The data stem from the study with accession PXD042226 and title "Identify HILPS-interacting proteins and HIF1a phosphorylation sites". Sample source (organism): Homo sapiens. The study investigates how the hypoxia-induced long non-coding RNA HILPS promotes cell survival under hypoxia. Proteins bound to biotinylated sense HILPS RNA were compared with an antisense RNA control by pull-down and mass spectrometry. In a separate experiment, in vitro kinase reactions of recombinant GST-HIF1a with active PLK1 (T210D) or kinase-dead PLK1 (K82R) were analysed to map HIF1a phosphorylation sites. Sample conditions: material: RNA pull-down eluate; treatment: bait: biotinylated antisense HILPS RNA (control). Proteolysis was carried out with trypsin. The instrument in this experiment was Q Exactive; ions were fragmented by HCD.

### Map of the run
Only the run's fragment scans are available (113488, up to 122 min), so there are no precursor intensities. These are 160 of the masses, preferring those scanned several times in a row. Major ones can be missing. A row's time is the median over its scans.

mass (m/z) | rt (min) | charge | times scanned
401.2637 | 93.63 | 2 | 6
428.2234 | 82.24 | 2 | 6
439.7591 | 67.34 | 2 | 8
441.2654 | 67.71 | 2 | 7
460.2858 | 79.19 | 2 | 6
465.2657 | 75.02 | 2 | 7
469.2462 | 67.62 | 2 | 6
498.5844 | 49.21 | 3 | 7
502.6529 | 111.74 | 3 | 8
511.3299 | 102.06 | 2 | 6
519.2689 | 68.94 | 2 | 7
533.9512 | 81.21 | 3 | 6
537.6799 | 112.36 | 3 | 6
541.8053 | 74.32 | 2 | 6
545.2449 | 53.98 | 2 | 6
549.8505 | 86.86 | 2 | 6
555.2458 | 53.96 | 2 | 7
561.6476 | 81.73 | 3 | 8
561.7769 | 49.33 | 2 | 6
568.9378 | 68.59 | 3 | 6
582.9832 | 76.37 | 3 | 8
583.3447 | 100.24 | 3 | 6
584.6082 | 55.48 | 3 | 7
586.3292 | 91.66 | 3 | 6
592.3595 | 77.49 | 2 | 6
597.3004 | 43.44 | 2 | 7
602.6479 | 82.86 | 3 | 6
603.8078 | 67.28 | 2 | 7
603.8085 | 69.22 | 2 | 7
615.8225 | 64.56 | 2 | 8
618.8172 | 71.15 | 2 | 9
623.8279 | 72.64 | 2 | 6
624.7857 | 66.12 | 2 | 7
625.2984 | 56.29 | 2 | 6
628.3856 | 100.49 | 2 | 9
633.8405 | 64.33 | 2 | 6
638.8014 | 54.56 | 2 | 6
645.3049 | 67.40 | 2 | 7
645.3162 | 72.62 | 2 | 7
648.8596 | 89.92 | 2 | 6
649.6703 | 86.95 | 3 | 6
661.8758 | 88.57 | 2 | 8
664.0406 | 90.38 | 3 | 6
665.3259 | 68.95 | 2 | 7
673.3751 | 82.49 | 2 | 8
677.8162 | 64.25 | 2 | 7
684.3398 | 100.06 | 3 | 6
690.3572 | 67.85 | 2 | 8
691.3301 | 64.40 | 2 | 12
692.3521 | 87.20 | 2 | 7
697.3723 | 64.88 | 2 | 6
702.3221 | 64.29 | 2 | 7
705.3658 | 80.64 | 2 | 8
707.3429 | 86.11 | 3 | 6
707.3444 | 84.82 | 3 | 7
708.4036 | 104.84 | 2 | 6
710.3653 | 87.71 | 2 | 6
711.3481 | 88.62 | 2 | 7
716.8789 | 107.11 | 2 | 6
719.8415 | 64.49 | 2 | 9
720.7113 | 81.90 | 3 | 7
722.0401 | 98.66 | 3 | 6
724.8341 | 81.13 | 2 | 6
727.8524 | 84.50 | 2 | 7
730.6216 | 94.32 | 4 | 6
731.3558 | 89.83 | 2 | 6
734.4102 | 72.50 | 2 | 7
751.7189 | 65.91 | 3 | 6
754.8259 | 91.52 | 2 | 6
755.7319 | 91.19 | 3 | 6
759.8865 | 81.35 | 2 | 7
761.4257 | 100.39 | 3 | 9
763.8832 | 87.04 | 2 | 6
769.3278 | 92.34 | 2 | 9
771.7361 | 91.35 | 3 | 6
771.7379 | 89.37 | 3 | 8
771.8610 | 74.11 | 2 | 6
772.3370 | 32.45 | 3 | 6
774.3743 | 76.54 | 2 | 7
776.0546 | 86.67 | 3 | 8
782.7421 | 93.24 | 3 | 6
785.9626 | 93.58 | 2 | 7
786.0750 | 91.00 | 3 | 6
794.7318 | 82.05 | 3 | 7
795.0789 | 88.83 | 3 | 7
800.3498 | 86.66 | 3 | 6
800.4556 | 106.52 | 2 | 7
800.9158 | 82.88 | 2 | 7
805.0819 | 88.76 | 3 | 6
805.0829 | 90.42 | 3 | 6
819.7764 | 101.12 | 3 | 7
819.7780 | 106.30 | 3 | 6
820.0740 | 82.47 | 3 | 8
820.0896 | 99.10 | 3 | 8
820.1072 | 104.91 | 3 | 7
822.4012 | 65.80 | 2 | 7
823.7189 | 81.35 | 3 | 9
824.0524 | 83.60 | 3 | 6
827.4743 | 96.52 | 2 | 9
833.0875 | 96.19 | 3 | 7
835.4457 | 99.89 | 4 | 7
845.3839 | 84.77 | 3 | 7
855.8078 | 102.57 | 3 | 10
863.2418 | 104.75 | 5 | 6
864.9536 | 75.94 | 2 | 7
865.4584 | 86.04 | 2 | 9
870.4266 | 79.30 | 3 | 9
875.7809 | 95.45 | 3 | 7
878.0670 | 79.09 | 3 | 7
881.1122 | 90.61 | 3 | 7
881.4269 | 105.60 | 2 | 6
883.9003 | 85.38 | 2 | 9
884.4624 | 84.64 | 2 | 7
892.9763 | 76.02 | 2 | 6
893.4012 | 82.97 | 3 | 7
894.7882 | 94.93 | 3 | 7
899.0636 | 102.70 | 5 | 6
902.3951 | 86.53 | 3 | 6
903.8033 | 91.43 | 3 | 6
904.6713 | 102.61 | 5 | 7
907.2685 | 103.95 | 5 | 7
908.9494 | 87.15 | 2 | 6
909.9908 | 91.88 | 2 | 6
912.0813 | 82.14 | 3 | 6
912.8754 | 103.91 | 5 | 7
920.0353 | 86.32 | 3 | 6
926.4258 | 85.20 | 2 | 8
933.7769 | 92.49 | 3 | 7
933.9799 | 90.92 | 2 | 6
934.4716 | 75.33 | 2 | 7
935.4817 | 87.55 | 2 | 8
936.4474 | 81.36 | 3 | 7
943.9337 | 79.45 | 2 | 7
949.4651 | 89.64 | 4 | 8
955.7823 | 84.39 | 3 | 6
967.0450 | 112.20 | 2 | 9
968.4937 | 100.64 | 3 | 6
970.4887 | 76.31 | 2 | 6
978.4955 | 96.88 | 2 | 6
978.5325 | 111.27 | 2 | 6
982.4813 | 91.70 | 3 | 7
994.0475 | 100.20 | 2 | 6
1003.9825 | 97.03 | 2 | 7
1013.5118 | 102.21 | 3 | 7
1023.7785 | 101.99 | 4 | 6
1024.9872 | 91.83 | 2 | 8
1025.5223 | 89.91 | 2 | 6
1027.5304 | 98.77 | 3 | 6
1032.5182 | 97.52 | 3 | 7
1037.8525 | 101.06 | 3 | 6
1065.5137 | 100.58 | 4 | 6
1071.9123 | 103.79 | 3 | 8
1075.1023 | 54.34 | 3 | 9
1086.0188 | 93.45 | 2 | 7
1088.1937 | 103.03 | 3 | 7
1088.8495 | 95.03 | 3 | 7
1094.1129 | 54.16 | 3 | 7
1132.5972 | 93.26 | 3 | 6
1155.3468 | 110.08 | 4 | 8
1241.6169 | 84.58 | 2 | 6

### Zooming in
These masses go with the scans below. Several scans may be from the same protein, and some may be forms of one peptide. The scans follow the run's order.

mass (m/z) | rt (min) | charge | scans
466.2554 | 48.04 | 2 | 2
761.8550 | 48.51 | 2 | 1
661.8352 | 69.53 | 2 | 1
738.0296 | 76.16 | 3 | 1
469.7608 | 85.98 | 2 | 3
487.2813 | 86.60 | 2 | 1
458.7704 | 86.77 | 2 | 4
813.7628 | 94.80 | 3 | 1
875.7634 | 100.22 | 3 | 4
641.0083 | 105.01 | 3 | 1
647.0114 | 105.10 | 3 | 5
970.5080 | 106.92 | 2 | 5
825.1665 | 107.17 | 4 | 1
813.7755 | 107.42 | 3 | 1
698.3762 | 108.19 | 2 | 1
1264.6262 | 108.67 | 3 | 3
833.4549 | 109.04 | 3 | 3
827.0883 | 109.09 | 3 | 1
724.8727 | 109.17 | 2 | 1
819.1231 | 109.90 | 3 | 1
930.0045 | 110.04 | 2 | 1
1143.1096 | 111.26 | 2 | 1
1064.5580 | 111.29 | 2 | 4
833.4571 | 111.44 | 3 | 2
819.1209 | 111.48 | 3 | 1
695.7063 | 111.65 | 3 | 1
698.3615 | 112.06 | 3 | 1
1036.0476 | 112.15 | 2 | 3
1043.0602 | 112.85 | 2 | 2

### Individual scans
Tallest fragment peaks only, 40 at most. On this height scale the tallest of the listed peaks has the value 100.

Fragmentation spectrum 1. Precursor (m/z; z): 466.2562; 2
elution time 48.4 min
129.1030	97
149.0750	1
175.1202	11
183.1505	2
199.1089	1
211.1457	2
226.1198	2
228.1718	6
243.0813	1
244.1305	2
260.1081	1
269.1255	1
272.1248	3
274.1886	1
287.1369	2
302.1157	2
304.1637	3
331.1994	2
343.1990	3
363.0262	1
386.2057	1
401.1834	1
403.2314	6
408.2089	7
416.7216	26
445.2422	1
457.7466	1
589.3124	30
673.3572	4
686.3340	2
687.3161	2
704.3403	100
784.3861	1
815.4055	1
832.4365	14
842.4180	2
Peptide: VKDWVER (0.99)
Source protein: Acetyl-CoA carboxylase 1 (ACACA, Q13085)
Marked peaks: 175.12 y1, 211.15 b2-NH3, 228.17 b2, 244.13 internal-KD, 287.14 y2-NH3, 302.12 internal-DW, 304.16 y2, 343.20 b3, 386.21 y3-NH3, 401.18 internal-DWV, 403.23 y3, 408.21 y6-NH3²⁺, 416.72 y6²⁺, 457.75 precursor-NH3²⁺, 589.31 y4, 686.33 y5-H2O, 687.32 y5-NH3, 704.34 y5, 815.41 y6-NH3, 832.44 y6

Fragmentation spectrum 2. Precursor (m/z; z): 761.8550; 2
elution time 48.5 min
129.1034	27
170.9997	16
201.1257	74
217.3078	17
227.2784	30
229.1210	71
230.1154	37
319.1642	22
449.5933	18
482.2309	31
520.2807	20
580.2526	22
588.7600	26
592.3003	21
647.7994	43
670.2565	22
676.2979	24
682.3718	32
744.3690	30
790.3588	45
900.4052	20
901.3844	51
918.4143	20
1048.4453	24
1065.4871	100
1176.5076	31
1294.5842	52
Peptide: VETQFQNGHYD(+57.02)K (0.75); else anything else (0.25)
Source protein: Acetyl-CoA carboxylase 1 (ACACA, Q13085), if the peptide is right
Marked peaks: 129.10 y1-H2O, 201.13 a2, 229.12 b2, 230.12 internal-TQ, 319.16 y2, 482.23 y3, 588.76 y9-NH3²⁺, 647.80 y10²⁺, 790.36 y6, 900.41 y7-H2O, 901.38 y7-NH3, 918.41 y7, 1048.45 y8-NH3, 1065.49 y8, 1176.51 y9-NH3, 1294.58 y10

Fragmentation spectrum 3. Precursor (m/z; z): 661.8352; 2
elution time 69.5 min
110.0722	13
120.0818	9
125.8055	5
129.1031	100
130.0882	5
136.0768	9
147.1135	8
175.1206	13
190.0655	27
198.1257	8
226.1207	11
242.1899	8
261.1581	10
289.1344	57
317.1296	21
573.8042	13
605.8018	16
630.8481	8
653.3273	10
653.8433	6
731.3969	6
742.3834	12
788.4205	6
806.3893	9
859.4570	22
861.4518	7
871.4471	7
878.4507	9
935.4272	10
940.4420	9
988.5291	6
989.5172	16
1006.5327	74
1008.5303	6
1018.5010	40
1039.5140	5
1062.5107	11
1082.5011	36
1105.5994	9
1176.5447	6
Peptide: (+57.02)-C(+57.02)VFALREENK (0.90)
Source protein: Acetyl-CoA carboxylase 1 (ACACA, Q13085)
Marked peaks: 120.08 immonium F, 129.10 y1-H2O, 130.09 y1-NH3, 147.11 y1, 190.07 a1, 261.16 y2, 289.13 a2, 317.13 b2, 653.33 precursor-NH3²⁺, 788.42 y6, 859.46 y7, 988.53 y8-H2O, 989.52 y8-NH3, 1006.53 y8, 1062.51 b8, 1105.60 y9, 1176.54 b9

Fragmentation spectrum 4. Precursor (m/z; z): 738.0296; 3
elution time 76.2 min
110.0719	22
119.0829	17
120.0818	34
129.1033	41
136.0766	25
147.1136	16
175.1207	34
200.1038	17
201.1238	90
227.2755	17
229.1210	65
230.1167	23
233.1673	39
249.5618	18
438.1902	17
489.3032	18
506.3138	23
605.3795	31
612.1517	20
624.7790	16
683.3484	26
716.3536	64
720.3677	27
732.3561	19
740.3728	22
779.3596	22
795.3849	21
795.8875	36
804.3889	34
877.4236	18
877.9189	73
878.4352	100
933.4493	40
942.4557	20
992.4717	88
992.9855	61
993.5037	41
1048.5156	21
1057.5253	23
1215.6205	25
Peptide: VETQFQNGHYDKC(+57.02)VFALR (0.90)
Source protein: Acetyl-CoA carboxylase 1 (ACACA, Q13085)
Marked peaks: 110.07 immonium H, 120.08 immonium F, 136.08 immonium Y, 175.12 y1, 201.12 a2, 229.12 b2, 230.12 internal-TQ, 506.31 y4, 605.38 y5, 683.35 y11²⁺, 732.36 precursor-NH3³⁺, 740.37 y12²⁺, 795.38 y13-H2O²⁺, 795.89 y13-NH3²⁺, 804.39 y13²⁺, 877.92 y14²⁺, 933.45 y15-NH3²⁺, 992.47 y16²⁺, 1048.52 y17-NH3²⁺

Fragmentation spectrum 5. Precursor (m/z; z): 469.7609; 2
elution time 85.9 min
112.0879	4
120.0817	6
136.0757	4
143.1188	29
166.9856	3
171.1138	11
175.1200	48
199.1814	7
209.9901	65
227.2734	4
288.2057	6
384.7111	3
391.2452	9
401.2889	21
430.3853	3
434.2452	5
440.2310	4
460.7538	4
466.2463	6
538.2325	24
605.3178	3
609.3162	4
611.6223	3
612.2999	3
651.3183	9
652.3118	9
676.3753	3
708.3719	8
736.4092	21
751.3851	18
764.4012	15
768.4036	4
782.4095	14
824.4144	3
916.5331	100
Peptide: AVVMDLLR plus a sodium ion in place of a proton (+21.982 Da), site not determined (0.90)
Source protein: Acetyl-CoA carboxylase 1 (ACACA, Q13085)
Marked peaks: 112.09 immonium R-NH3, 143.12 a2, 171.11 b2, 175.12 y1, 288.21 y2, 384.71 y6²⁺, 401.29 y3, 434.25 y7²⁺, 460.75 precursor-H2O²⁺, 538.23 b5, 651.32 b6, 652.31 y5-NH3, 736.41 a7, 751.39 y6-NH3, 764.40 b7, 768.40 y6

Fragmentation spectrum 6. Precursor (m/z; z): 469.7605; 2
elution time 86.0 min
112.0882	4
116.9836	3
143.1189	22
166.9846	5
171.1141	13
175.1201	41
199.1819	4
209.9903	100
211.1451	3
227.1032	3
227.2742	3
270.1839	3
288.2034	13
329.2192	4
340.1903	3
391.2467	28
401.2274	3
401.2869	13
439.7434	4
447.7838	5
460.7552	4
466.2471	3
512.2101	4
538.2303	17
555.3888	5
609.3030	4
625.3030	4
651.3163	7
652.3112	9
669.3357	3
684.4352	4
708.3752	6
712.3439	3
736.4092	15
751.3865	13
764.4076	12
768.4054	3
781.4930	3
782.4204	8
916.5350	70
The same precursor as scan 5 and at about the same time. Recurring here: that scan's b2, b5, b6, b7, y1, y2, y3 and y6.
Peptide: AVVMDLLR plus a sodium ion in place of a proton (+21.982 Da), site not determined (0.90)
Source protein: Acetyl-CoA carboxylase 1 (ACACA, Q13085)
Marked peaks: 112.09 immonium R-NH3, 143.12 a2, 171.11 b2, 175.12 y1, 270.18 b3, 288.20 y2, 401.23 b4, 401.29 y3, 460.76 precursor-H2O²⁺, 538.23 b5, 651.32 b6, 652.31 y5-NH3, 669.34 y5, 736.41 a7, 751.39 y6-NH3, 764.41 b7, 768.41 y6

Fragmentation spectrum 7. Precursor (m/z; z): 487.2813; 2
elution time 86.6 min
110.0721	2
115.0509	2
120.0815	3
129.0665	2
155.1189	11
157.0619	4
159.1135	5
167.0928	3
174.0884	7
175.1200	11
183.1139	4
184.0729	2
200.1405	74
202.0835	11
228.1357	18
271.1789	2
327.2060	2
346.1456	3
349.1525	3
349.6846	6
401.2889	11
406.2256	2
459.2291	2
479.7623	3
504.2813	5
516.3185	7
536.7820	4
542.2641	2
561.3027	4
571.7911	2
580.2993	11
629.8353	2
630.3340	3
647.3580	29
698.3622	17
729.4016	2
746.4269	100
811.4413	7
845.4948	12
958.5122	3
Peptide: (+57.02)-AVVMDLLR (0.85); else anything else (0.15)
Source protein: Acetyl-CoA carboxylase 1 (ACACA, Q13085)
Marked peaks: 129.07 b1, 175.12 y1, 200.14 a2, 228.14 b2, 271.18 y2-NH3, 327.21 b3, 346.15 internal-VMD, 401.29 y3, 459.23 internal-VMDL, 516.32 y4, 630.33 y5-NH3, 647.36 y5, 729.40 y6-NH3, 746.43 y6, 845.49 y7

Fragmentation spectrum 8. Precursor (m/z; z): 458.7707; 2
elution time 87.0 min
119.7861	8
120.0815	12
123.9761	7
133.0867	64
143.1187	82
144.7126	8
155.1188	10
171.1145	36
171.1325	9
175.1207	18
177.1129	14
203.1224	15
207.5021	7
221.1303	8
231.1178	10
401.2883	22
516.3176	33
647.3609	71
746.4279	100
Against scan 7, the neutral mass is about 57.02 Da lighter. Recurring here: that scan's y1, y3, y4, y5 and y6. Shifted by that mass: that scan's b2 to 171.11.
Peptide: AVVMDLLR (0.99)
Source protein: Acetyl-CoA carboxylase 1 (ACACA, Q13085)
Marked peaks: 143.12 a2, 171.11 b2, 175.12 y1, 203.12 internal-VM-CO, 231.12 internal-VM, 401.29 y3, 516.32 y4, 647.36 y5, 746.43 y6

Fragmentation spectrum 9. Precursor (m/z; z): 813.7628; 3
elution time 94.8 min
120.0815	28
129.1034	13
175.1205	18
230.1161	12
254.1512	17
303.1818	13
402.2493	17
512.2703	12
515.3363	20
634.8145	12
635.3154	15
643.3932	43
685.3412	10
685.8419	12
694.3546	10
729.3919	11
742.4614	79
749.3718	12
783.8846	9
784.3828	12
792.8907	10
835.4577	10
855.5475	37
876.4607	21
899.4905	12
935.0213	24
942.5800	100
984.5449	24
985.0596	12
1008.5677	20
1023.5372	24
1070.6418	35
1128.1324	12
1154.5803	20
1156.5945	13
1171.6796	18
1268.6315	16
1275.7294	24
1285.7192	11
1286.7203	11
Peptide: KSEREVFFMNTQSIVQLVQR (0.90)
Source protein: Acetyl-CoA carboxylase 1 (ACACA, Q13085)
Marked peaks: 120.08 immonium F, 175.12 y1, 230.12 internal-TQ, 303.18 y2, 402.25 y3, 512.27 b8²⁺, 515.34 y4, 634.81 b10²⁺, 635.32 b10²⁺ isotope, 643.39 y5, 685.34 b11²⁺, 685.84 b11²⁺ isotope, 729.39 b6, 742.46 y6, 749.37 b12²⁺, 783.88 b13-H2O²⁺, 784.38 b13-NH3²⁺, 792.89 b13²⁺, 855.55 y7, 876.46 b7, 942.58 y8, 1023.54 b8, 1070.64 y9, 1154.58 b9, 1171.68 y10, 1268.63 b10, 1285.72 y11, 1286.72 y11 isotope

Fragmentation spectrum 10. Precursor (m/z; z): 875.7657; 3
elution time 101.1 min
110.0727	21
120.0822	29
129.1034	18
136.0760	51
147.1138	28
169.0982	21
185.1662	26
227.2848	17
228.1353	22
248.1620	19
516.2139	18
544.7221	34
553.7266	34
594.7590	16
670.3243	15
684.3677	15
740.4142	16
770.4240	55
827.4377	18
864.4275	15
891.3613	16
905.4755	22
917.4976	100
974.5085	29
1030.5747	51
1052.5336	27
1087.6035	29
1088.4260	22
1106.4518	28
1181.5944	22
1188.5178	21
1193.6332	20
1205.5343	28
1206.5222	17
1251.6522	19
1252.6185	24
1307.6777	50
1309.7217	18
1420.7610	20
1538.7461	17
Peptide: (+57.02)-EENKSDMNTVLNYIFSHAQVTK (0.10); else EE(+57.02)NKSDMNTVLNYIFSHAQVTK (0.10); else E(+57.02)ENKSDMNTVLNYIFSHAQVTK (0.05); else EENK(+57.02)SDMNTVLNYIFSHAQVTK (0.05); else anything else (0.70)
Localization is not certain.
Source protein: Acetyl-CoA carboxylase 1 (ACACA, Q13085), if the peptide is right
Marked peaks, taking the likeliest candidate: 110.07 immonium H, 120.08 immonium F, 129.10 y1-H2O, 136.08 immonium Y, 147.11 y1, 228.14 internal-LN, 248.16 y2, 544.72 b9-H2O²⁺, 553.73 b9²⁺, 594.76 b10-NH3²⁺, 770.42 y7, 891.36 b7, 917.50 y8, 1030.57 y9, 1088.43 b9-H2O, 1106.45 b9, 1193.63 y10, 1205.53 b10, 1307.68 y11, 1420.76 y12

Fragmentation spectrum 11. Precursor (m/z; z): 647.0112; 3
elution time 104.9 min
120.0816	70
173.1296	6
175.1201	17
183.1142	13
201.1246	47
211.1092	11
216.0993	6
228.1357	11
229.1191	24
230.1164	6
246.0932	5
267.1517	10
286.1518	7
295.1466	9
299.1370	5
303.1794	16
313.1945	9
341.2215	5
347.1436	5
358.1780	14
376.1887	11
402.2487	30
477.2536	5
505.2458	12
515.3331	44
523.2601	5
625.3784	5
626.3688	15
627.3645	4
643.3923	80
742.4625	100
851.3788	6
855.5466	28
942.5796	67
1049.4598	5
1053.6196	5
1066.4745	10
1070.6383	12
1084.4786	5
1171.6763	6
Compared with scan 9, this peptide measures about 500.25 Da lighter. Shared peaks include that scan's y3, y4, y5, y6, y7, y8, y9 and y10.
Peptide: EVFFMNTQSIVQLVQR (0.99)
Source protein: Acetyl-CoA carboxylase 1 (ACACA, Q13085)
Marked peaks: 120.08 immonium F, 175.12 y1, 201.12 a2, 211.11 b2-H2O, 216.10 internal-NT, 228.14 internal-VQ, 229.12 b2, 230.12 internal-TQ, 246.09 internal-MN, 267.15 internal-FF-CO, 286.15 y2-NH3, 295.15 internal-FF, 303.18 y2, 341.22 internal-IVQ, 358.18 b3-H2O, 376.19 b3, 402.25 y3, 505.25 b4-H2O, 515.33 y4, 523.26 b4, 626.37 y5-NH3, 643.39 y5, 742.46 y6, 851.38 b7-H2O, 855.55 y7, 942.58 y8, 1053.62 y9-NH3, 1066.47 b9-H2O, 1070.64 y9, 1084.48 b9, 1171.68 y10

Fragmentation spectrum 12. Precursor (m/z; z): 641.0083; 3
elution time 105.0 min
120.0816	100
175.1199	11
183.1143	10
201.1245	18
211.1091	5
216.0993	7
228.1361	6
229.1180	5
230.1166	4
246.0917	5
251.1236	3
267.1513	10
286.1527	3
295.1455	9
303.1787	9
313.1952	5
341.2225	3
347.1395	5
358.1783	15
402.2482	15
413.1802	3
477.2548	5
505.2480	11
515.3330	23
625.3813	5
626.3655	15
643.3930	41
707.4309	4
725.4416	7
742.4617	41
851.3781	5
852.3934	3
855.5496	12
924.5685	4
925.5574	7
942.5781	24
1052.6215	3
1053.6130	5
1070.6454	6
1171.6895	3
Relative to scan 11, the neutral mass is about 18.01 Da lighter. Recurring here: scan 11's y2, y3, y4, y5, y6, y7, y8 and y9.
Peptide: EVFFMNT(-18.01)QSIVQLVQR (0.60); else E(-18.01)VFFMNTQSIVQLVQR (0.10); else anything else (0.30)
Localization is not certain.
Source protein: Acetyl-CoA carboxylase 1 (ACACA, Q13085), if the peptide is right
Marked peaks, taking the likeliest candidate: 120.08 immonium F, 175.12 y1, 201.12 a2, 211.11 b2-H2O, 216.10 internal-QS, 228.14 internal-VQ, 229.12 b2, 246.09 internal-MN, 267.15 internal-FF-CO, 286.15 y2-NH3, 295.15 internal-FF, 303.18 y2, 341.22 internal-IVQ, 358.18 b3-H2O, 402.25 y3, 413.18 internal-NT(-18.01)QS, 505.25 b4-H2O, 515.33 y4, 626.37 y5-NH3, 643.39 y5, 725.44 y6-NH3, 742.46 y6, 851.38 b7, 855.55 y7, 924.57 y8-H2O, 925.56 y8-NH3, 942.58 y8, 1052.62 y9-H2O, 1053.61 y9-NH3, 1070.65 y9

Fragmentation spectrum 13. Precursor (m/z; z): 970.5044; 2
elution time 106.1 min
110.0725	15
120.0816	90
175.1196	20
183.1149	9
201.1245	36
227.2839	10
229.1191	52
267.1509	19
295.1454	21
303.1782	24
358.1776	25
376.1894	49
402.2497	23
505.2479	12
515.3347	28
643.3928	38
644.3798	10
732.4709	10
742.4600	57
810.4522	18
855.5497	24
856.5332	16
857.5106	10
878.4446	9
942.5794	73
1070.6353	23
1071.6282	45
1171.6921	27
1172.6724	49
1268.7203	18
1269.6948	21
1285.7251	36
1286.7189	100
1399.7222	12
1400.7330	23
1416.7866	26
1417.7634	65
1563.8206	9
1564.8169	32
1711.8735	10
Compared with scan 11, the neutral mass is about 0.98 Da heavier. Shared peaks include scan 11's y1, y2, y3, y4, y5, y6, y7 and y8. Moved by the same mass: that scan's y9 to 1071.63, y10 to 1172.67.
Peptide: EVFFMNTQ(+0.98)SIVQLVQR (0.90); else EVFFMN(+0.98)TQSIVQLVQR (0.05)
Localization is not certain.
Source protein: Acetyl-CoA carboxylase 1 (ACACA, Q13085)
Marked peaks, taking the likeliest candidate: 120.08 immonium F, 175.12 y1, 201.12 a2, 229.12 b2, 267.15 internal-FF-CO, 295.15 internal-FF, 303.18 y2, 358.18 b3-H2O, 376.19 b3, 402.25 y3, 505.25 b4-H2O, 515.33 y4, 643.39 y5, 742.46 y6, 855.55 y7, 942.58 y8, 1071.63 y9, 1172.67 y10, 1268.72 y11-H2O, 1269.69 y11-NH3, 1286.72 y11, 1399.72 y12-H2O, 1400.73 y12-NH3, 1417.76 y12, 1564.82 y13, 1711.87 y14

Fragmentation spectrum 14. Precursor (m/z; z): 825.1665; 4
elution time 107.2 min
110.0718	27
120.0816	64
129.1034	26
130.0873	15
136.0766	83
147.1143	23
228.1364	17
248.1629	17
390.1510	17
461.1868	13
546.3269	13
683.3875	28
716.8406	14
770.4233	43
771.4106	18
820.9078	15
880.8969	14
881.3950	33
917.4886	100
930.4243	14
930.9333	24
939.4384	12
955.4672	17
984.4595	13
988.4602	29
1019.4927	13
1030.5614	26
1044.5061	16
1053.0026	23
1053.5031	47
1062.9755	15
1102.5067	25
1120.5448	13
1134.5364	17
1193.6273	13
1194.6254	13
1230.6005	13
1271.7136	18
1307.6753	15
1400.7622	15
Peptide: C(+39.99)VFALREENKSDMNTVLNYIFSHAQVTK (0.40); else anything else (0.60)
Source protein: Acetyl-CoA carboxylase 1 (ACACA, Q13085), if the peptide is right
Marked peaks: 110.07 immonium H, 120.08 immonium F, 129.10 y1-H2O, 130.09 y1-NH3, 136.08 immonium Y, 147.11 y1, 228.14 internal-LN, 248.16 y2, 390.15 b3, 461.19 b4, 546.33 y5, 683.39 y6, 716.84 b12²⁺, 770.42 y7, 820.91 precursor-NH3⁴⁺, 880.90 b15-H2O²⁺, 881.40 b15-NH3²⁺, 917.49 y8, 930.42 b16-H2O²⁺, 930.93 b16-NH3²⁺, 939.44 b16²⁺, 984.46 b25³⁺, 988.46 b8, 1030.56 y9, 1044.51 b18-NH3²⁺, 1053.00 b18²⁺, 1053.50 b18²⁺ isotope, 1102.51 b9, 1134.54 b19²⁺, 1193.63 y10, 1194.63 y10 isotope, 1230.60 b10, 1307.68 y11

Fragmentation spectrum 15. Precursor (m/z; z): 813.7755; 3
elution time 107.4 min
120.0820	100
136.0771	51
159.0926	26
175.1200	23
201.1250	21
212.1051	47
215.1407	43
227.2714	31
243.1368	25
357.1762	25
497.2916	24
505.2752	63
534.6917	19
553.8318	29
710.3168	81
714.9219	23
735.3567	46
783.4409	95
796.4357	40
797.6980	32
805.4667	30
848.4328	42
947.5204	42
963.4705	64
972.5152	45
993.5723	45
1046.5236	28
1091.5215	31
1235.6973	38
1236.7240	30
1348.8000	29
Peptide: TLRDPSLPLLELQDIM(+15.99)T(-18.01)SVSGR (0.80); else anything else (0.20)
Source protein: Acetyl-CoA carboxylase 1 (ACACA, Q13085), if the peptide is right
Marked peaks: 175.12 y1, 201.13 internal-SL, 215.14 b2, 243.14 internal-LE, 357.18 internal-LQD, 497.29 b9²⁺, 505.28 y5, 553.83 b10²⁺, 735.36 y7, 783.44 b7, 796.44 b14²⁺, 848.43 y8, 963.47 y9, 993.57 b9, 1091.52 y10, 1235.70 b11, 1348.80 b12

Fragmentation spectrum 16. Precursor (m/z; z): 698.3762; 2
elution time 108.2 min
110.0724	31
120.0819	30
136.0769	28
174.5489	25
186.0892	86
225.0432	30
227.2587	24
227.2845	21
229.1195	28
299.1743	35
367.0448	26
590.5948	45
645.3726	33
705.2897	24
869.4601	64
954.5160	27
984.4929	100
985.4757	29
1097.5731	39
Peptide: ANILDSHAATLNR (0.90)
Source protein: Acetyl-CoA carboxylase 1 (ACACA, Q13085)
Marked peaks: 110.07 immonium H, 186.09 b2, 229.12 internal-LD, 299.17 b3, 645.37 y6, 869.46 y8, 984.49 y9, 1097.57 y10

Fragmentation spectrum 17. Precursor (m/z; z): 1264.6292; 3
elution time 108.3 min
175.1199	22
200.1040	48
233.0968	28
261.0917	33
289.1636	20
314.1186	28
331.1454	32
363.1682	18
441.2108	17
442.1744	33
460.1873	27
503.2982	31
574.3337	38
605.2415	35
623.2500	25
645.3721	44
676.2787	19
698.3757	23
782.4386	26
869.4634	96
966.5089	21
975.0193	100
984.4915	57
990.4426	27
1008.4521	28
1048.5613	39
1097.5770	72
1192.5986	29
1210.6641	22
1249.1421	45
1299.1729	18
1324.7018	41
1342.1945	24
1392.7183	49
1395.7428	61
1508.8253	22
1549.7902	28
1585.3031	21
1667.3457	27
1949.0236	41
Relative to scan 16, the neutral mass is about 2396.13 Da heavier. Shared peaks include scan 16's y6, y8, y9 and y10.
Peptide: EMAQYASNITSVLC(+57.02)QFPSQQIANILDSHAATLNR (0.99)
Source protein: Acetyl-CoA carboxylase 1 (ACACA, Q13085)
Marked peaks: 175.12 y1, 200.10 internal-AQ, 233.10 a2, 261.09 b2, 289.16 y2, 314.12 b3-H2O, 331.15 internal-MAQ, 363.17 internal-AQY, 441.21 internal-PSQQ, 442.17 b4-H2O, 460.19 b4, 503.30 y4, 574.33 y5, 605.24 b5-H2O, 623.25 b5, 645.37 y6, 676.28 b6-H2O, 698.38 y13²⁺, 782.44 y7, 869.46 y8, 966.51 y18-NH3²⁺, 975.02 y18²⁺, 984.49 y9, 990.44 b9-H2O, 1008.45 b9, 1048.56 y19²⁺, 1097.58 y10, 1192.60 y21²⁺, 1210.66 y11, 1249.14 y22²⁺, 1324.70 y12, 1342.19 y24²⁺, 1392.72 y25²⁺, 1395.74 y13, 1508.83 y14, 1549.79 y28²⁺, 1585.30 y29²⁺, 1949.02 y18

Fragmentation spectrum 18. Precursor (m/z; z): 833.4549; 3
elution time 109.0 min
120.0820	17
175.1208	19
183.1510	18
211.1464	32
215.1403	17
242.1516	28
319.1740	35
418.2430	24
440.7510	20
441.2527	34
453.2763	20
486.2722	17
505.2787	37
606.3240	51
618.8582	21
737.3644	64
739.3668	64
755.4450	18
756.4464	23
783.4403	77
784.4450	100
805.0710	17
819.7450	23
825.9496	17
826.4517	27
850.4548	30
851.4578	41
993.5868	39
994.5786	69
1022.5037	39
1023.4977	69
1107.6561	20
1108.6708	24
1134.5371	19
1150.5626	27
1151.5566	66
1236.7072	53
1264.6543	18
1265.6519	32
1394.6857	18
Peptide: TLRDPSLPLLELQD(+57.02)IMTSVSGR (0.90)
Source protein: Acetyl-CoA carboxylase 1 (ACACA, Q13085)
Marked peaks: 175.12 y1, 215.14 b2, 319.17 y3, 418.24 y4, 440.75 b8²⁺, 453.28 internal-PLLE, 486.27 b4, 505.28 y5, 606.32 y6, 737.36 y7, 755.45 a7, 783.44 b7, 850.45 y8, 993.59 b9, 1022.50 y9, 1150.56 y10

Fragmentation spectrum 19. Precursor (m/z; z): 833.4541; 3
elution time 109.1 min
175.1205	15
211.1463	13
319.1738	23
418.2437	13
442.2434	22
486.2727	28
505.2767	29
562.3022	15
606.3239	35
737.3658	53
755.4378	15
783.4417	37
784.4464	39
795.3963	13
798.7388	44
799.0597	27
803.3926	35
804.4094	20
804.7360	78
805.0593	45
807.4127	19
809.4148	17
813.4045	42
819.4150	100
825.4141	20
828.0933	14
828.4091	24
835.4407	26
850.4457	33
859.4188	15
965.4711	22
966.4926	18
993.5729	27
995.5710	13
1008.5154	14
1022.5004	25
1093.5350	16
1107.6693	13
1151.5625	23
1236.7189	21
The same precursor as scan 18 and at about the same time. A modification may sit on another residue here, which would move the fragments between the two sites. Shared peaks include scan 18's b9, y1, y3, y4, y5, y6, y7 and y8.
Peptide: TLRDPSLPLLE(+57.02)LQDIMTSVSGR (0.65); else TLRDPSLPLLELQD(+57.02)IMTSVSGR (0.05); else anything else (0.30)
Localization is not certain.
Source protein: Acetyl-CoA carboxylase 1 (ACACA, Q13085), if the peptide is right
Marked peaks, taking the likeliest candidate: 175.12 y1, 319.17 y3, 418.24 y4, 486.27 b4, 505.28 y5, 606.32 y6, 737.37 y7, 783.44 b7, 850.45 y8, 965.47 y9, 993.57 b9, 1093.54 y10

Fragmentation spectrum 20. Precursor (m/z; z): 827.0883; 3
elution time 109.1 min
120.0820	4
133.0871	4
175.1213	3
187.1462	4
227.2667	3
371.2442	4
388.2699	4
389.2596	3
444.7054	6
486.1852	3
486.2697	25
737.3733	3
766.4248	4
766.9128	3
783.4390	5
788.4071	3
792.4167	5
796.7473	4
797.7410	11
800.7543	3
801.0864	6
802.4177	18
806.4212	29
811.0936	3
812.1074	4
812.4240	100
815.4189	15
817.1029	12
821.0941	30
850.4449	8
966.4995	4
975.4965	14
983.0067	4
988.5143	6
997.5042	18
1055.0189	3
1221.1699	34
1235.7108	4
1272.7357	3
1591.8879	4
Peptide: TLRDPSLPLLELQDIMTSVSGR and a calcium ion in place of two protons (+37.947 Da), position not fixed by the fragments (0.40); else anything else (0.60)
Source protein: Acetyl-CoA carboxylase 1 (ACACA, Q13085), if the peptide is right
Marked peaks: 175.12 y1, 187.15 a2, 371.24 b3, 486.27 b4, 737.37 y7, 766.42 b7-NH3, 783.44 b7, 806.42 b14-H2O²⁺, 815.42 b14²⁺, 821.09 precursor-H2O³⁺, 850.44 y8, 988.51 y18-H2O²⁺, 997.50 y18²⁺, 1055.02 y19²⁺, 1235.71 b11

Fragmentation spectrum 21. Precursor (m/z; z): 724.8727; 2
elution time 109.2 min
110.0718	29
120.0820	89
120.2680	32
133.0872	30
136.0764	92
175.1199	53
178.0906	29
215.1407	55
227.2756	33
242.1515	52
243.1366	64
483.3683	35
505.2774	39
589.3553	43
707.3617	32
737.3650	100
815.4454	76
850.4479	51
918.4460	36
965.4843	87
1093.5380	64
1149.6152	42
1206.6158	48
Relative to scan 18, the neutral mass is about 1049.61 Da lighter. Recurring here: scan 18's y1, y5, y7 and y8.
Peptide: LELQDIMTSVSGR (0.90)
Source protein: Acetyl-CoA carboxylase 1 (ACACA, Q13085)
Marked peaks: 175.12 y1, 215.14 a2, 242.15 internal-LQ, 243.14 b2, 505.28 y5, 737.37 y7, 850.45 y8, 965.48 y9, 1093.54 y10, 1206.62 y11

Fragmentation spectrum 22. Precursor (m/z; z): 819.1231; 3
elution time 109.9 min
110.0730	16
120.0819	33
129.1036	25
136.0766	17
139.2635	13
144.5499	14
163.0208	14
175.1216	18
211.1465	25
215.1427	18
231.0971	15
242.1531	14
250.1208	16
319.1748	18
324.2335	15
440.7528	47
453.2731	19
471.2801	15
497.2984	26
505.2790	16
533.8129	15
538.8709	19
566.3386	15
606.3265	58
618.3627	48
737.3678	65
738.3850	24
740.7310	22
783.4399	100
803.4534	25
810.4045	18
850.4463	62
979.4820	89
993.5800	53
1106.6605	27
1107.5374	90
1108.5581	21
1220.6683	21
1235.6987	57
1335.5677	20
Peptide: not identified

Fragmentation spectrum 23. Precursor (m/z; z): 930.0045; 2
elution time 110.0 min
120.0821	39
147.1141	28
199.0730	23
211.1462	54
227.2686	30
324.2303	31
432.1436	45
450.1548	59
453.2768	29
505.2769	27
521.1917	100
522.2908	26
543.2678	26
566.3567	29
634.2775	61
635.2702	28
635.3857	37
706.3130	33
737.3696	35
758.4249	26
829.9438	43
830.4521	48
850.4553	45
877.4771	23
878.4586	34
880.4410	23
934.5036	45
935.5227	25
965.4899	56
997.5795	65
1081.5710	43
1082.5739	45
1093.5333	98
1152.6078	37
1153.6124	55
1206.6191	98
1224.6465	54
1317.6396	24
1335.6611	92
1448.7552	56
Compared with scan 21, the neutral mass is about 410.26 Da heavier. Shared peaks include that scan's y5, y7, y8, y9, y10 and y11.
Peptide: SLPLLELQDIMTSVSGR (0.99)
Source protein: Acetyl-CoA carboxylase 1 (ACACA, Q13085)
Marked peaks: 324.23 internal-LPL, 453.28 internal-PLLE, 505.28 y5, 566.36 internal-PLLEL, 635.39 b6-H2O, 737.37 y7, 829.94 y15²⁺, 830.45 y15²⁺ isotope, 850.46 y8, 877.48 y16-H2O²⁺, 965.49 y9, 1093.53 y10, 1206.62 y11, 1317.64 y12-H2O, 1335.66 y12, 1448.76 y13

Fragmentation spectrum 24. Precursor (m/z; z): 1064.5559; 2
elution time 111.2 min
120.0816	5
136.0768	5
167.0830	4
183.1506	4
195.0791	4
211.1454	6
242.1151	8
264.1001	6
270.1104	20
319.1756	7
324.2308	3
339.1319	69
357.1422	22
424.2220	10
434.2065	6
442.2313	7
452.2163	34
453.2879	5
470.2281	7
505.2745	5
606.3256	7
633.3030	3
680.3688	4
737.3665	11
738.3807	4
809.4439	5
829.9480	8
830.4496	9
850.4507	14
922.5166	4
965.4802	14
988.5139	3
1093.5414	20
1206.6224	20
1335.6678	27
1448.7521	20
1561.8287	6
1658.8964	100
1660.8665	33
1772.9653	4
Relative to scan 23, the neutral mass is about 269.10 Da heavier. Recurring here: scan 23's y7, y8, y9, y10, y11, y12, y13 and y15²⁺.
Peptide: (+57.02)-DPSLPLLELQDIMTSVSGR (0.60); else D(+57.02)PSLPLLELQDIMTSVSGR (0.15); else anything else (0.25)
Localization is not certain.
Source protein: Acetyl-CoA carboxylase 1 (ACACA, Q13085), if the peptide is right
Marked peaks, taking the likeliest candidate: 183.15 internal-LP-CO, 211.15 internal-LP, 242.12 a2, 270.11 b2, 319.18 y3, 324.23 internal-LPL, 339.13 b3-H2O, 357.14 b3, 442.23 a4, 452.22 b4-H2O, 470.23 b4, 505.27 y5, 606.33 y6, 680.37 b6, 737.37 y7, 829.95 y15²⁺, 830.45 y15²⁺ isotope, 850.45 y8, 965.48 y9, 1093.54 y10, 1206.62 y11, 1335.67 y12, 1448.75 y13, 1561.83 y14, 1658.90 y15

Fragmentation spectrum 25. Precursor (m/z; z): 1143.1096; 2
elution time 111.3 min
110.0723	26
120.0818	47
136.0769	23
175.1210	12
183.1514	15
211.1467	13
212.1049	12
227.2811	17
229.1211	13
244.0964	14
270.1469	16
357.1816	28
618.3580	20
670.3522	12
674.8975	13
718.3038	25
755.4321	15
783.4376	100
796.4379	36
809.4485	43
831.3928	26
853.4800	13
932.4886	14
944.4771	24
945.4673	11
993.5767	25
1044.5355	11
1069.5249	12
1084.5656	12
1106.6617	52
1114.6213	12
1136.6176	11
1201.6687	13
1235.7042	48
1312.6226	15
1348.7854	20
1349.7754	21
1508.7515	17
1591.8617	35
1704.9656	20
Peptide: TLRDPSLPLLELQDIMTSVSG (0.90)
Source protein: Acetyl-CoA carboxylase 1 (ACACA, Q13085)
Marked peaks: 183.15 internal-LP-CO, 211.15 internal-LP, 229.12 internal-DI, 618.36 b11²⁺, 670.35 b6, 674.90 b12²⁺, 783.44 b7, 796.44 b14²⁺, 993.58 b9, 1106.66 b10, 1235.70 b11, 1348.79 b12, 1591.86 b14, 1704.97 b15

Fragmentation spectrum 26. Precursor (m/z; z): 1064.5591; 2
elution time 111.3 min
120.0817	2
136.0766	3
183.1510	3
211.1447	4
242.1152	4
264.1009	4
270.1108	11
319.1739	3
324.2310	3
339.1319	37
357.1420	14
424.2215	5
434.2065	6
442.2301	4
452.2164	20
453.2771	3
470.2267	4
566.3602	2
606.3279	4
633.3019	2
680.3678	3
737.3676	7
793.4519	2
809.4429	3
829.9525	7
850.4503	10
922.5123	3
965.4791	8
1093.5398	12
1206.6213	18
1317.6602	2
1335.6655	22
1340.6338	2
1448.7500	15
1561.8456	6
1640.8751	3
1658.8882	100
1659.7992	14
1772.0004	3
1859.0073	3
Relative to scan 23, the neutral mass is about 269.11 Da heavier. The peaks in common include scan 23's y7, y8, y9, y10, y11, y12, y13 and y15²⁺.
Peptide: (+57.02)-DPSLPLLELQDIMTSVSGR (0.60); else D(+57.02)PSLPLLELQDIMTSVSGR (0.15); else anything else (0.25)
Localization is not certain.
Source protein: Acetyl-CoA carboxylase 1 (ACACA, Q13085), if the peptide is right
Marked peaks, taking the likeliest candidate: 183.15 internal-LP-CO, 211.14 internal-LP, 242.12 a2, 270.11 b2, 319.17 y3, 324.23 internal-LPL, 339.13 b3-H2O, 357.14 b3, 442.23 a4, 452.22 b4-H2O, 453.28 internal-PLLE, 470.23 b4, 566.36 internal-PLLEL, 606.33 y6, 680.37 b6, 737.37 y7, 793.45 b7, 829.95 y15²⁺, 850.45 y8, 965.48 y9, 1093.54 y10, 1206.62 y11, 1317.66 y12-H2O, 1335.67 y12, 1448.75 y13, 1561.85 y14, 1640.88 y15-H2O, 1658.89 y15, 1859.01 y17

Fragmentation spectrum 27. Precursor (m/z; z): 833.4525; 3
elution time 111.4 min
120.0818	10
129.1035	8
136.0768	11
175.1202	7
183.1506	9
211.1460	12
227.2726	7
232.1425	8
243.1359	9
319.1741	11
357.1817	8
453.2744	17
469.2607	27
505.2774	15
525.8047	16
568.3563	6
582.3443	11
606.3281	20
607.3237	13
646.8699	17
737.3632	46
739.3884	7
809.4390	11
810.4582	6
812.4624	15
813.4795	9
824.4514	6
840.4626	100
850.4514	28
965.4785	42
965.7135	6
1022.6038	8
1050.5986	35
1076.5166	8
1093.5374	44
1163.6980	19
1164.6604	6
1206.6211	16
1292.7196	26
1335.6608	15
Peptide: (+57.02)-TLRDPSLPLLELQDIMTSVSGR (0.50); else TLRD(+57.02)PSLPLLELQDIMTSVSGR (0.25); else anything else (0.25)
Localization is not certain.
Source protein: Acetyl-CoA carboxylase 1 (ACACA, Q13085), if the peptide is right
Marked peaks, taking the likeliest candidate: 175.12 y1, 183.15 internal-LP-CO, 211.15 internal-LP, 232.14 y2, 243.14 internal-LE, 319.17 y3, 357.18 internal-LQD, 453.27 internal-PLLE, 469.26 b8²⁺, 505.28 y5, 525.80 b9²⁺, 582.34 b10²⁺, 606.33 y6, 646.87 b11²⁺, 737.36 y7, 812.46 a7, 840.46 b7, 850.45 y8, 965.48 y9, 1022.60 a9, 1050.60 b9, 1076.52 y10-NH3, 1093.54 y10, 1163.70 b10, 1206.62 y11, 1292.72 b11, 1335.66 y12

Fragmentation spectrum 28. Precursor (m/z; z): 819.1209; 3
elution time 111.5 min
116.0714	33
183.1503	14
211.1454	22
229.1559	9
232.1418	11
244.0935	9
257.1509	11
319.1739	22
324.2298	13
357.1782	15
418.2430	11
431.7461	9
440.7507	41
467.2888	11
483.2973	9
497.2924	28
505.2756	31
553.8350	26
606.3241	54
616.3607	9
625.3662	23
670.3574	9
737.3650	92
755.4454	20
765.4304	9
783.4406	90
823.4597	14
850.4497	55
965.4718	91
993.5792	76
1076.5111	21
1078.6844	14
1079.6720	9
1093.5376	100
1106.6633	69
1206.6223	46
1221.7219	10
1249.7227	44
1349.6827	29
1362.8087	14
Compared with scan 18, this peptide measures about 43.00 Da lighter. Recurring here: scan 18's b8²⁺, b9, y3, y4, y5, y6, y7 and y8.
Peptide: TLRDPSLPLLE(+14.02)LQDIMTSVSGR (0.90)
Source protein: Acetyl-CoA carboxylase 1 (ACACA, Q13085)
Marked peaks: 183.15 internal-LP-CO, 211.15 internal-LP, 229.16 internal-LE(+14.02)-CO, 232.14 y2, 244.09 internal-QD, 257.15 internal-LE(+14.02), 319.17 y3, 324.23 internal-LPL, 357.18 internal-LQD, 418.24 y4, 431.75 b8-H2O²⁺, 440.75 b8²⁺, 467.29 internal-PLLE(+14.02), 497.29 b9²⁺, 505.28 y5, 553.84 b10²⁺, 606.32 y6, 616.36 b11-H2O²⁺, 625.37 b11²⁺, 670.36 b6, 737.37 y7, 755.45 a7, 765.43 b7-H2O, 783.44 b7, 850.45 y8, 965.47 y9, 993.58 b9, 1076.51 y10-NH3, 1093.54 y10, 1106.66 b10, 1206.62 y11, 1221.72 a11, 1249.72 b11, 1349.68 y12, 1362.81 b12

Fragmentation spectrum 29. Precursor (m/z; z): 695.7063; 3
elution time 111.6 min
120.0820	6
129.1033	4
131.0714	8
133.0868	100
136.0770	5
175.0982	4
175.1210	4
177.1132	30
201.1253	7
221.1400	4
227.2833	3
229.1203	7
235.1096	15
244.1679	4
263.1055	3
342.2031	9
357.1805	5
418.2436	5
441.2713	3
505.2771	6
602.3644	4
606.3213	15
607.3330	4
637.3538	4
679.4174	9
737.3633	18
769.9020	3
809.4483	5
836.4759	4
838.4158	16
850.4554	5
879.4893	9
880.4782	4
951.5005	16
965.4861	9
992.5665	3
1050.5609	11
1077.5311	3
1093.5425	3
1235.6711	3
Peptide: unidentified

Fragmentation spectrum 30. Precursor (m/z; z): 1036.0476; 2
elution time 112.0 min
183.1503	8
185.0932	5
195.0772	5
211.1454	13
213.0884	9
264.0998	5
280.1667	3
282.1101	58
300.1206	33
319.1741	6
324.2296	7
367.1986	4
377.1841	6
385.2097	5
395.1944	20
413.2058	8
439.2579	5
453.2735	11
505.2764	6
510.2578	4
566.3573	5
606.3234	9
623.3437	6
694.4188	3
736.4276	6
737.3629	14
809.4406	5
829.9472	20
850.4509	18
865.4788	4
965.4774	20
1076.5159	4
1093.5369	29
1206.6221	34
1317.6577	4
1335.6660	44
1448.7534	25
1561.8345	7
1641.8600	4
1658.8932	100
Compared with scan 23, the neutral mass is about 212.09 Da heavier. The peaks in common include scan 23's y7, y8, y9, y10, y11, y12, y13 and y15²⁺.
Peptide: DPSLPLLELQDIMTSVSGR (0.99)
Source protein: Acetyl-CoA carboxylase 1 (ACACA, Q13085)
Marked peaks: 183.15 internal-LP-CO, 185.09 a2, 195.08 b2-H2O, 211.15 internal-LP, 213.09 b2, 282.11 b3-H2O, 300.12 b3, 319.17 y3, 324.23 internal-LPL, 385.21 a4, 395.19 b4-H2O, 413.21 b4, 453.27 internal-PLLE, 505.28 y5, 510.26 b5, 566.36 internal-PLLEL, 606.32 y6, 623.34 b6, 694.42 internal-PLLELQ, 736.43 b7, 737.36 y7, 829.95 y15²⁺, 850.45 y8, 865.48 b8, 965.48 y9, 1076.52 y10-NH3, 1093.54 y10, 1206.62 y11, 1317.66 y12-H2O, 1335.67 y12, 1448.75 y13, 1561.83 y14, 1641.86 y15-NH3, 1658.89 y15

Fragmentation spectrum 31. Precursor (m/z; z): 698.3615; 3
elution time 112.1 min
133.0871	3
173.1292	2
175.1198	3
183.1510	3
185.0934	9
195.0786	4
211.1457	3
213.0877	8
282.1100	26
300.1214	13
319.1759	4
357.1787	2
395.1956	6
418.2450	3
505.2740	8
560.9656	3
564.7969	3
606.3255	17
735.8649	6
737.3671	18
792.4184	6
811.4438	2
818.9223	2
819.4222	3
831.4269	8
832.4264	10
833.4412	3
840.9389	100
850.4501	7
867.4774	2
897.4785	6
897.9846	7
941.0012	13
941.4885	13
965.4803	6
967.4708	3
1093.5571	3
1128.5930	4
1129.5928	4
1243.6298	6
Relative to scan 30, this peptide measures about 21.98 Da heavier. Recurring here: scan 30's b2, b3, y3, y5, y6, y7, y8 and y9. Shifted by that mass, divided by the ion's charge: that scan's y15²⁺ to 840.94.
Peptide: DPSLPLLELQDIMTSVSGR and a sodium ion in place of a proton (+21.982 Da), position not fixed by the fragments (0.90)
Source protein: Acetyl-CoA carboxylase 1 (ACACA, Q13085)
Marked peaks: 175.12 y1, 183.15 internal-LP-CO, 185.09 a2, 195.08 b2-H2O, 211.15 internal-LP, 213.09 b2, 282.11 b3-H2O, 300.12 b3, 319.18 y3, 357.18 internal-LQD, 395.20 b4-H2O, 418.25 y4, 505.27 y5, 606.33 y6, 735.86 y13²⁺, 737.37 y7, 792.42 y14²⁺, 840.94 y15²⁺, 850.45 y8, 897.48 y16²⁺, 897.98 y16²⁺ isotope, 941.00 y17²⁺, 965.48 y9, 1128.59 b10, 1129.59 b10 isotope, 1243.63 b11

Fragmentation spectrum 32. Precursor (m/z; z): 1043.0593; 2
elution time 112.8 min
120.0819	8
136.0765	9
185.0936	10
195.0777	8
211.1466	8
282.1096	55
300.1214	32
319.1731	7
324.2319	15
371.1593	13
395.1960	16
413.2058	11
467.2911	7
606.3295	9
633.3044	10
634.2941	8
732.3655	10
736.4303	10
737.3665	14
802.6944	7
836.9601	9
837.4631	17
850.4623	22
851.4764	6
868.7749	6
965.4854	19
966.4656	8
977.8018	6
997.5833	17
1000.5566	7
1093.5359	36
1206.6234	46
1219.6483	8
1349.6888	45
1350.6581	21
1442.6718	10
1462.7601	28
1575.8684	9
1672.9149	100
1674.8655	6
Against scan 30, the neutral mass is about 14.02 Da heavier. Shared peaks include scan 30's b7, y3, y6, y7, y8, y9, y10 and y11. Moved by the same mass, divided by the ion's charge: scan 30's y12 to 1349.69, y13 to 1462.76, y14 to 1575.87, y15 to 1672.91, y15²⁺ to 836.96.
Peptide: DPSLPLLE(+14.02)LQDIMTSVSGR (0.90)
Source protein: Acetyl-CoA carboxylase 1 (ACACA, Q13085)
Marked peaks: 185.09 a2, 195.08 b2-H2O, 211.15 internal-LP, 282.11 b3-H2O, 300.12 b3, 319.17 y3, 324.23 internal-LPL, 395.20 b4-H2O, 413.21 b4, 467.29 internal-PLLE(+14.02), 606.33 y6, 736.43 b7, 737.37 y7, 836.96 y15²⁺, 837.46 y15²⁺ isotope, 850.46 y8, 965.49 y9, 1093.54 y10, 1206.62 y11, 1349.69 y12, 1462.76 y13, 1575.87 y14, 1672.91 y15

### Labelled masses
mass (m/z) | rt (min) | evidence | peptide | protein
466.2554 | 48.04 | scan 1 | VKDWVER | ACACA
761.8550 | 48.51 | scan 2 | VETQFQNGHYD(+57.02)K (uncertain) | ACACA, if the peptide is right
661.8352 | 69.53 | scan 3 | (+57.02)-C(+57.02)VFALREENK | ACACA
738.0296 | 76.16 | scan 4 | VETQFQNGHYDKC(+57.02)VFALR | ACACA
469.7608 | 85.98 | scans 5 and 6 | AVVMDLLR and a sodium ion in place of a proton (+21.982 Da), position not fixed by the fragments | ACACA
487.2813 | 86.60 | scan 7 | (+57.02)-AVVMDLLR | ACACA
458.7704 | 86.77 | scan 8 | AVVMDLLR | ACACA
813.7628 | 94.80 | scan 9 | KSEREVFFMNTQSIVQLVQR | ACACA
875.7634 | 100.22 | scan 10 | (+57.02)-EENKSDMNTVLNYIFSHAQVTK (only a guess) | ACACA, if the peptide is right
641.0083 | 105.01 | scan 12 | EVFFMNT(-18.01)QSIVQLVQR (uncertain) | ACACA, if the peptide is right
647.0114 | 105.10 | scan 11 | EVFFMNTQSIVQLVQR | ACACA
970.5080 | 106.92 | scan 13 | EVFFMNTQ(+0.98)SIVQLVQR (site uncertain) | ACACA
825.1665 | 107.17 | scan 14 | C(+39.99)VFALREENKSDMNTVLNYIFSHAQVTK (only a guess) | ACACA, if the peptide is right
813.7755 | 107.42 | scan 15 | TLRDPSLPLLELQDIM(+15.99)T(-18.01)SVSGR (uncertain) | ACACA, if the peptide is right
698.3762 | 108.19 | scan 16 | ANILDSHAATLNR | ACACA
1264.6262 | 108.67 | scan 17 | EMAQYASNITSVLC(+57.02)QFPSQQIANILDSHAATLNR | ACACA
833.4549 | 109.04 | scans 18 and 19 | TLRDPSLPLLELQD(+57.02)IMTSVSGR | ACACA
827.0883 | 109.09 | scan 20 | TLRDPSLPLLELQDIMTSVSGR, carrying a calcium ion in place of two protons (+37.947 Da) at an undetermined site (only a guess) | ACACA, if the peptide is right
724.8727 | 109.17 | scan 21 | LELQDIMTSVSGR | ACACA
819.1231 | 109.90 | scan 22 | no label | -
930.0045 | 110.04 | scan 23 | SLPLLELQDIMTSVSGR | ACACA
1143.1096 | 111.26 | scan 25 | TLRDPSLPLLELQDIMTSVSG | ACACA
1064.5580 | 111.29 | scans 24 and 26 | (+57.02)-DPSLPLLELQDIMTSVSGR (uncertain) | ACACA, if the peptide is right
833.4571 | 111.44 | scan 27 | (+57.02)-TLRDPSLPLLELQDIMTSVSGR (only a guess) | ACACA, if the peptide is right
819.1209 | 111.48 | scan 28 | TLRDPSLPLLE(+14.02)LQDIMTSVSGR | ACACA
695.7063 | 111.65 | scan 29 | no label | -
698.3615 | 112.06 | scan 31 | DPSLPLLELQDIMTSVSGR and a sodium ion in place of a proton (+21.982 Da), position not fixed by the fragments | ACACA
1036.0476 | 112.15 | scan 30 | DPSLPLLELQDIMTSVSGR | ACACA
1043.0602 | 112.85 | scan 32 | DPSLPLLE(+14.02)LQDIMTSVSGR | ACACA

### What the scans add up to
- Scans 1, 3, 4, 5, 6, 7, 8, 9, 11, 13, 16, 17, 18, 21, 23, 25, 28, 30, 31 and 32: 13 peptides of Acetyl-CoA carboxylase 1 (ACACA, Q13085). These scans cover residues 878-884, 888-909, 921-974, 985-992 and 997-1018 of its 2346 residues. Scans 2, 10, 12, 14, 15, 19, 20, 24, 26 and 27 may belong here too.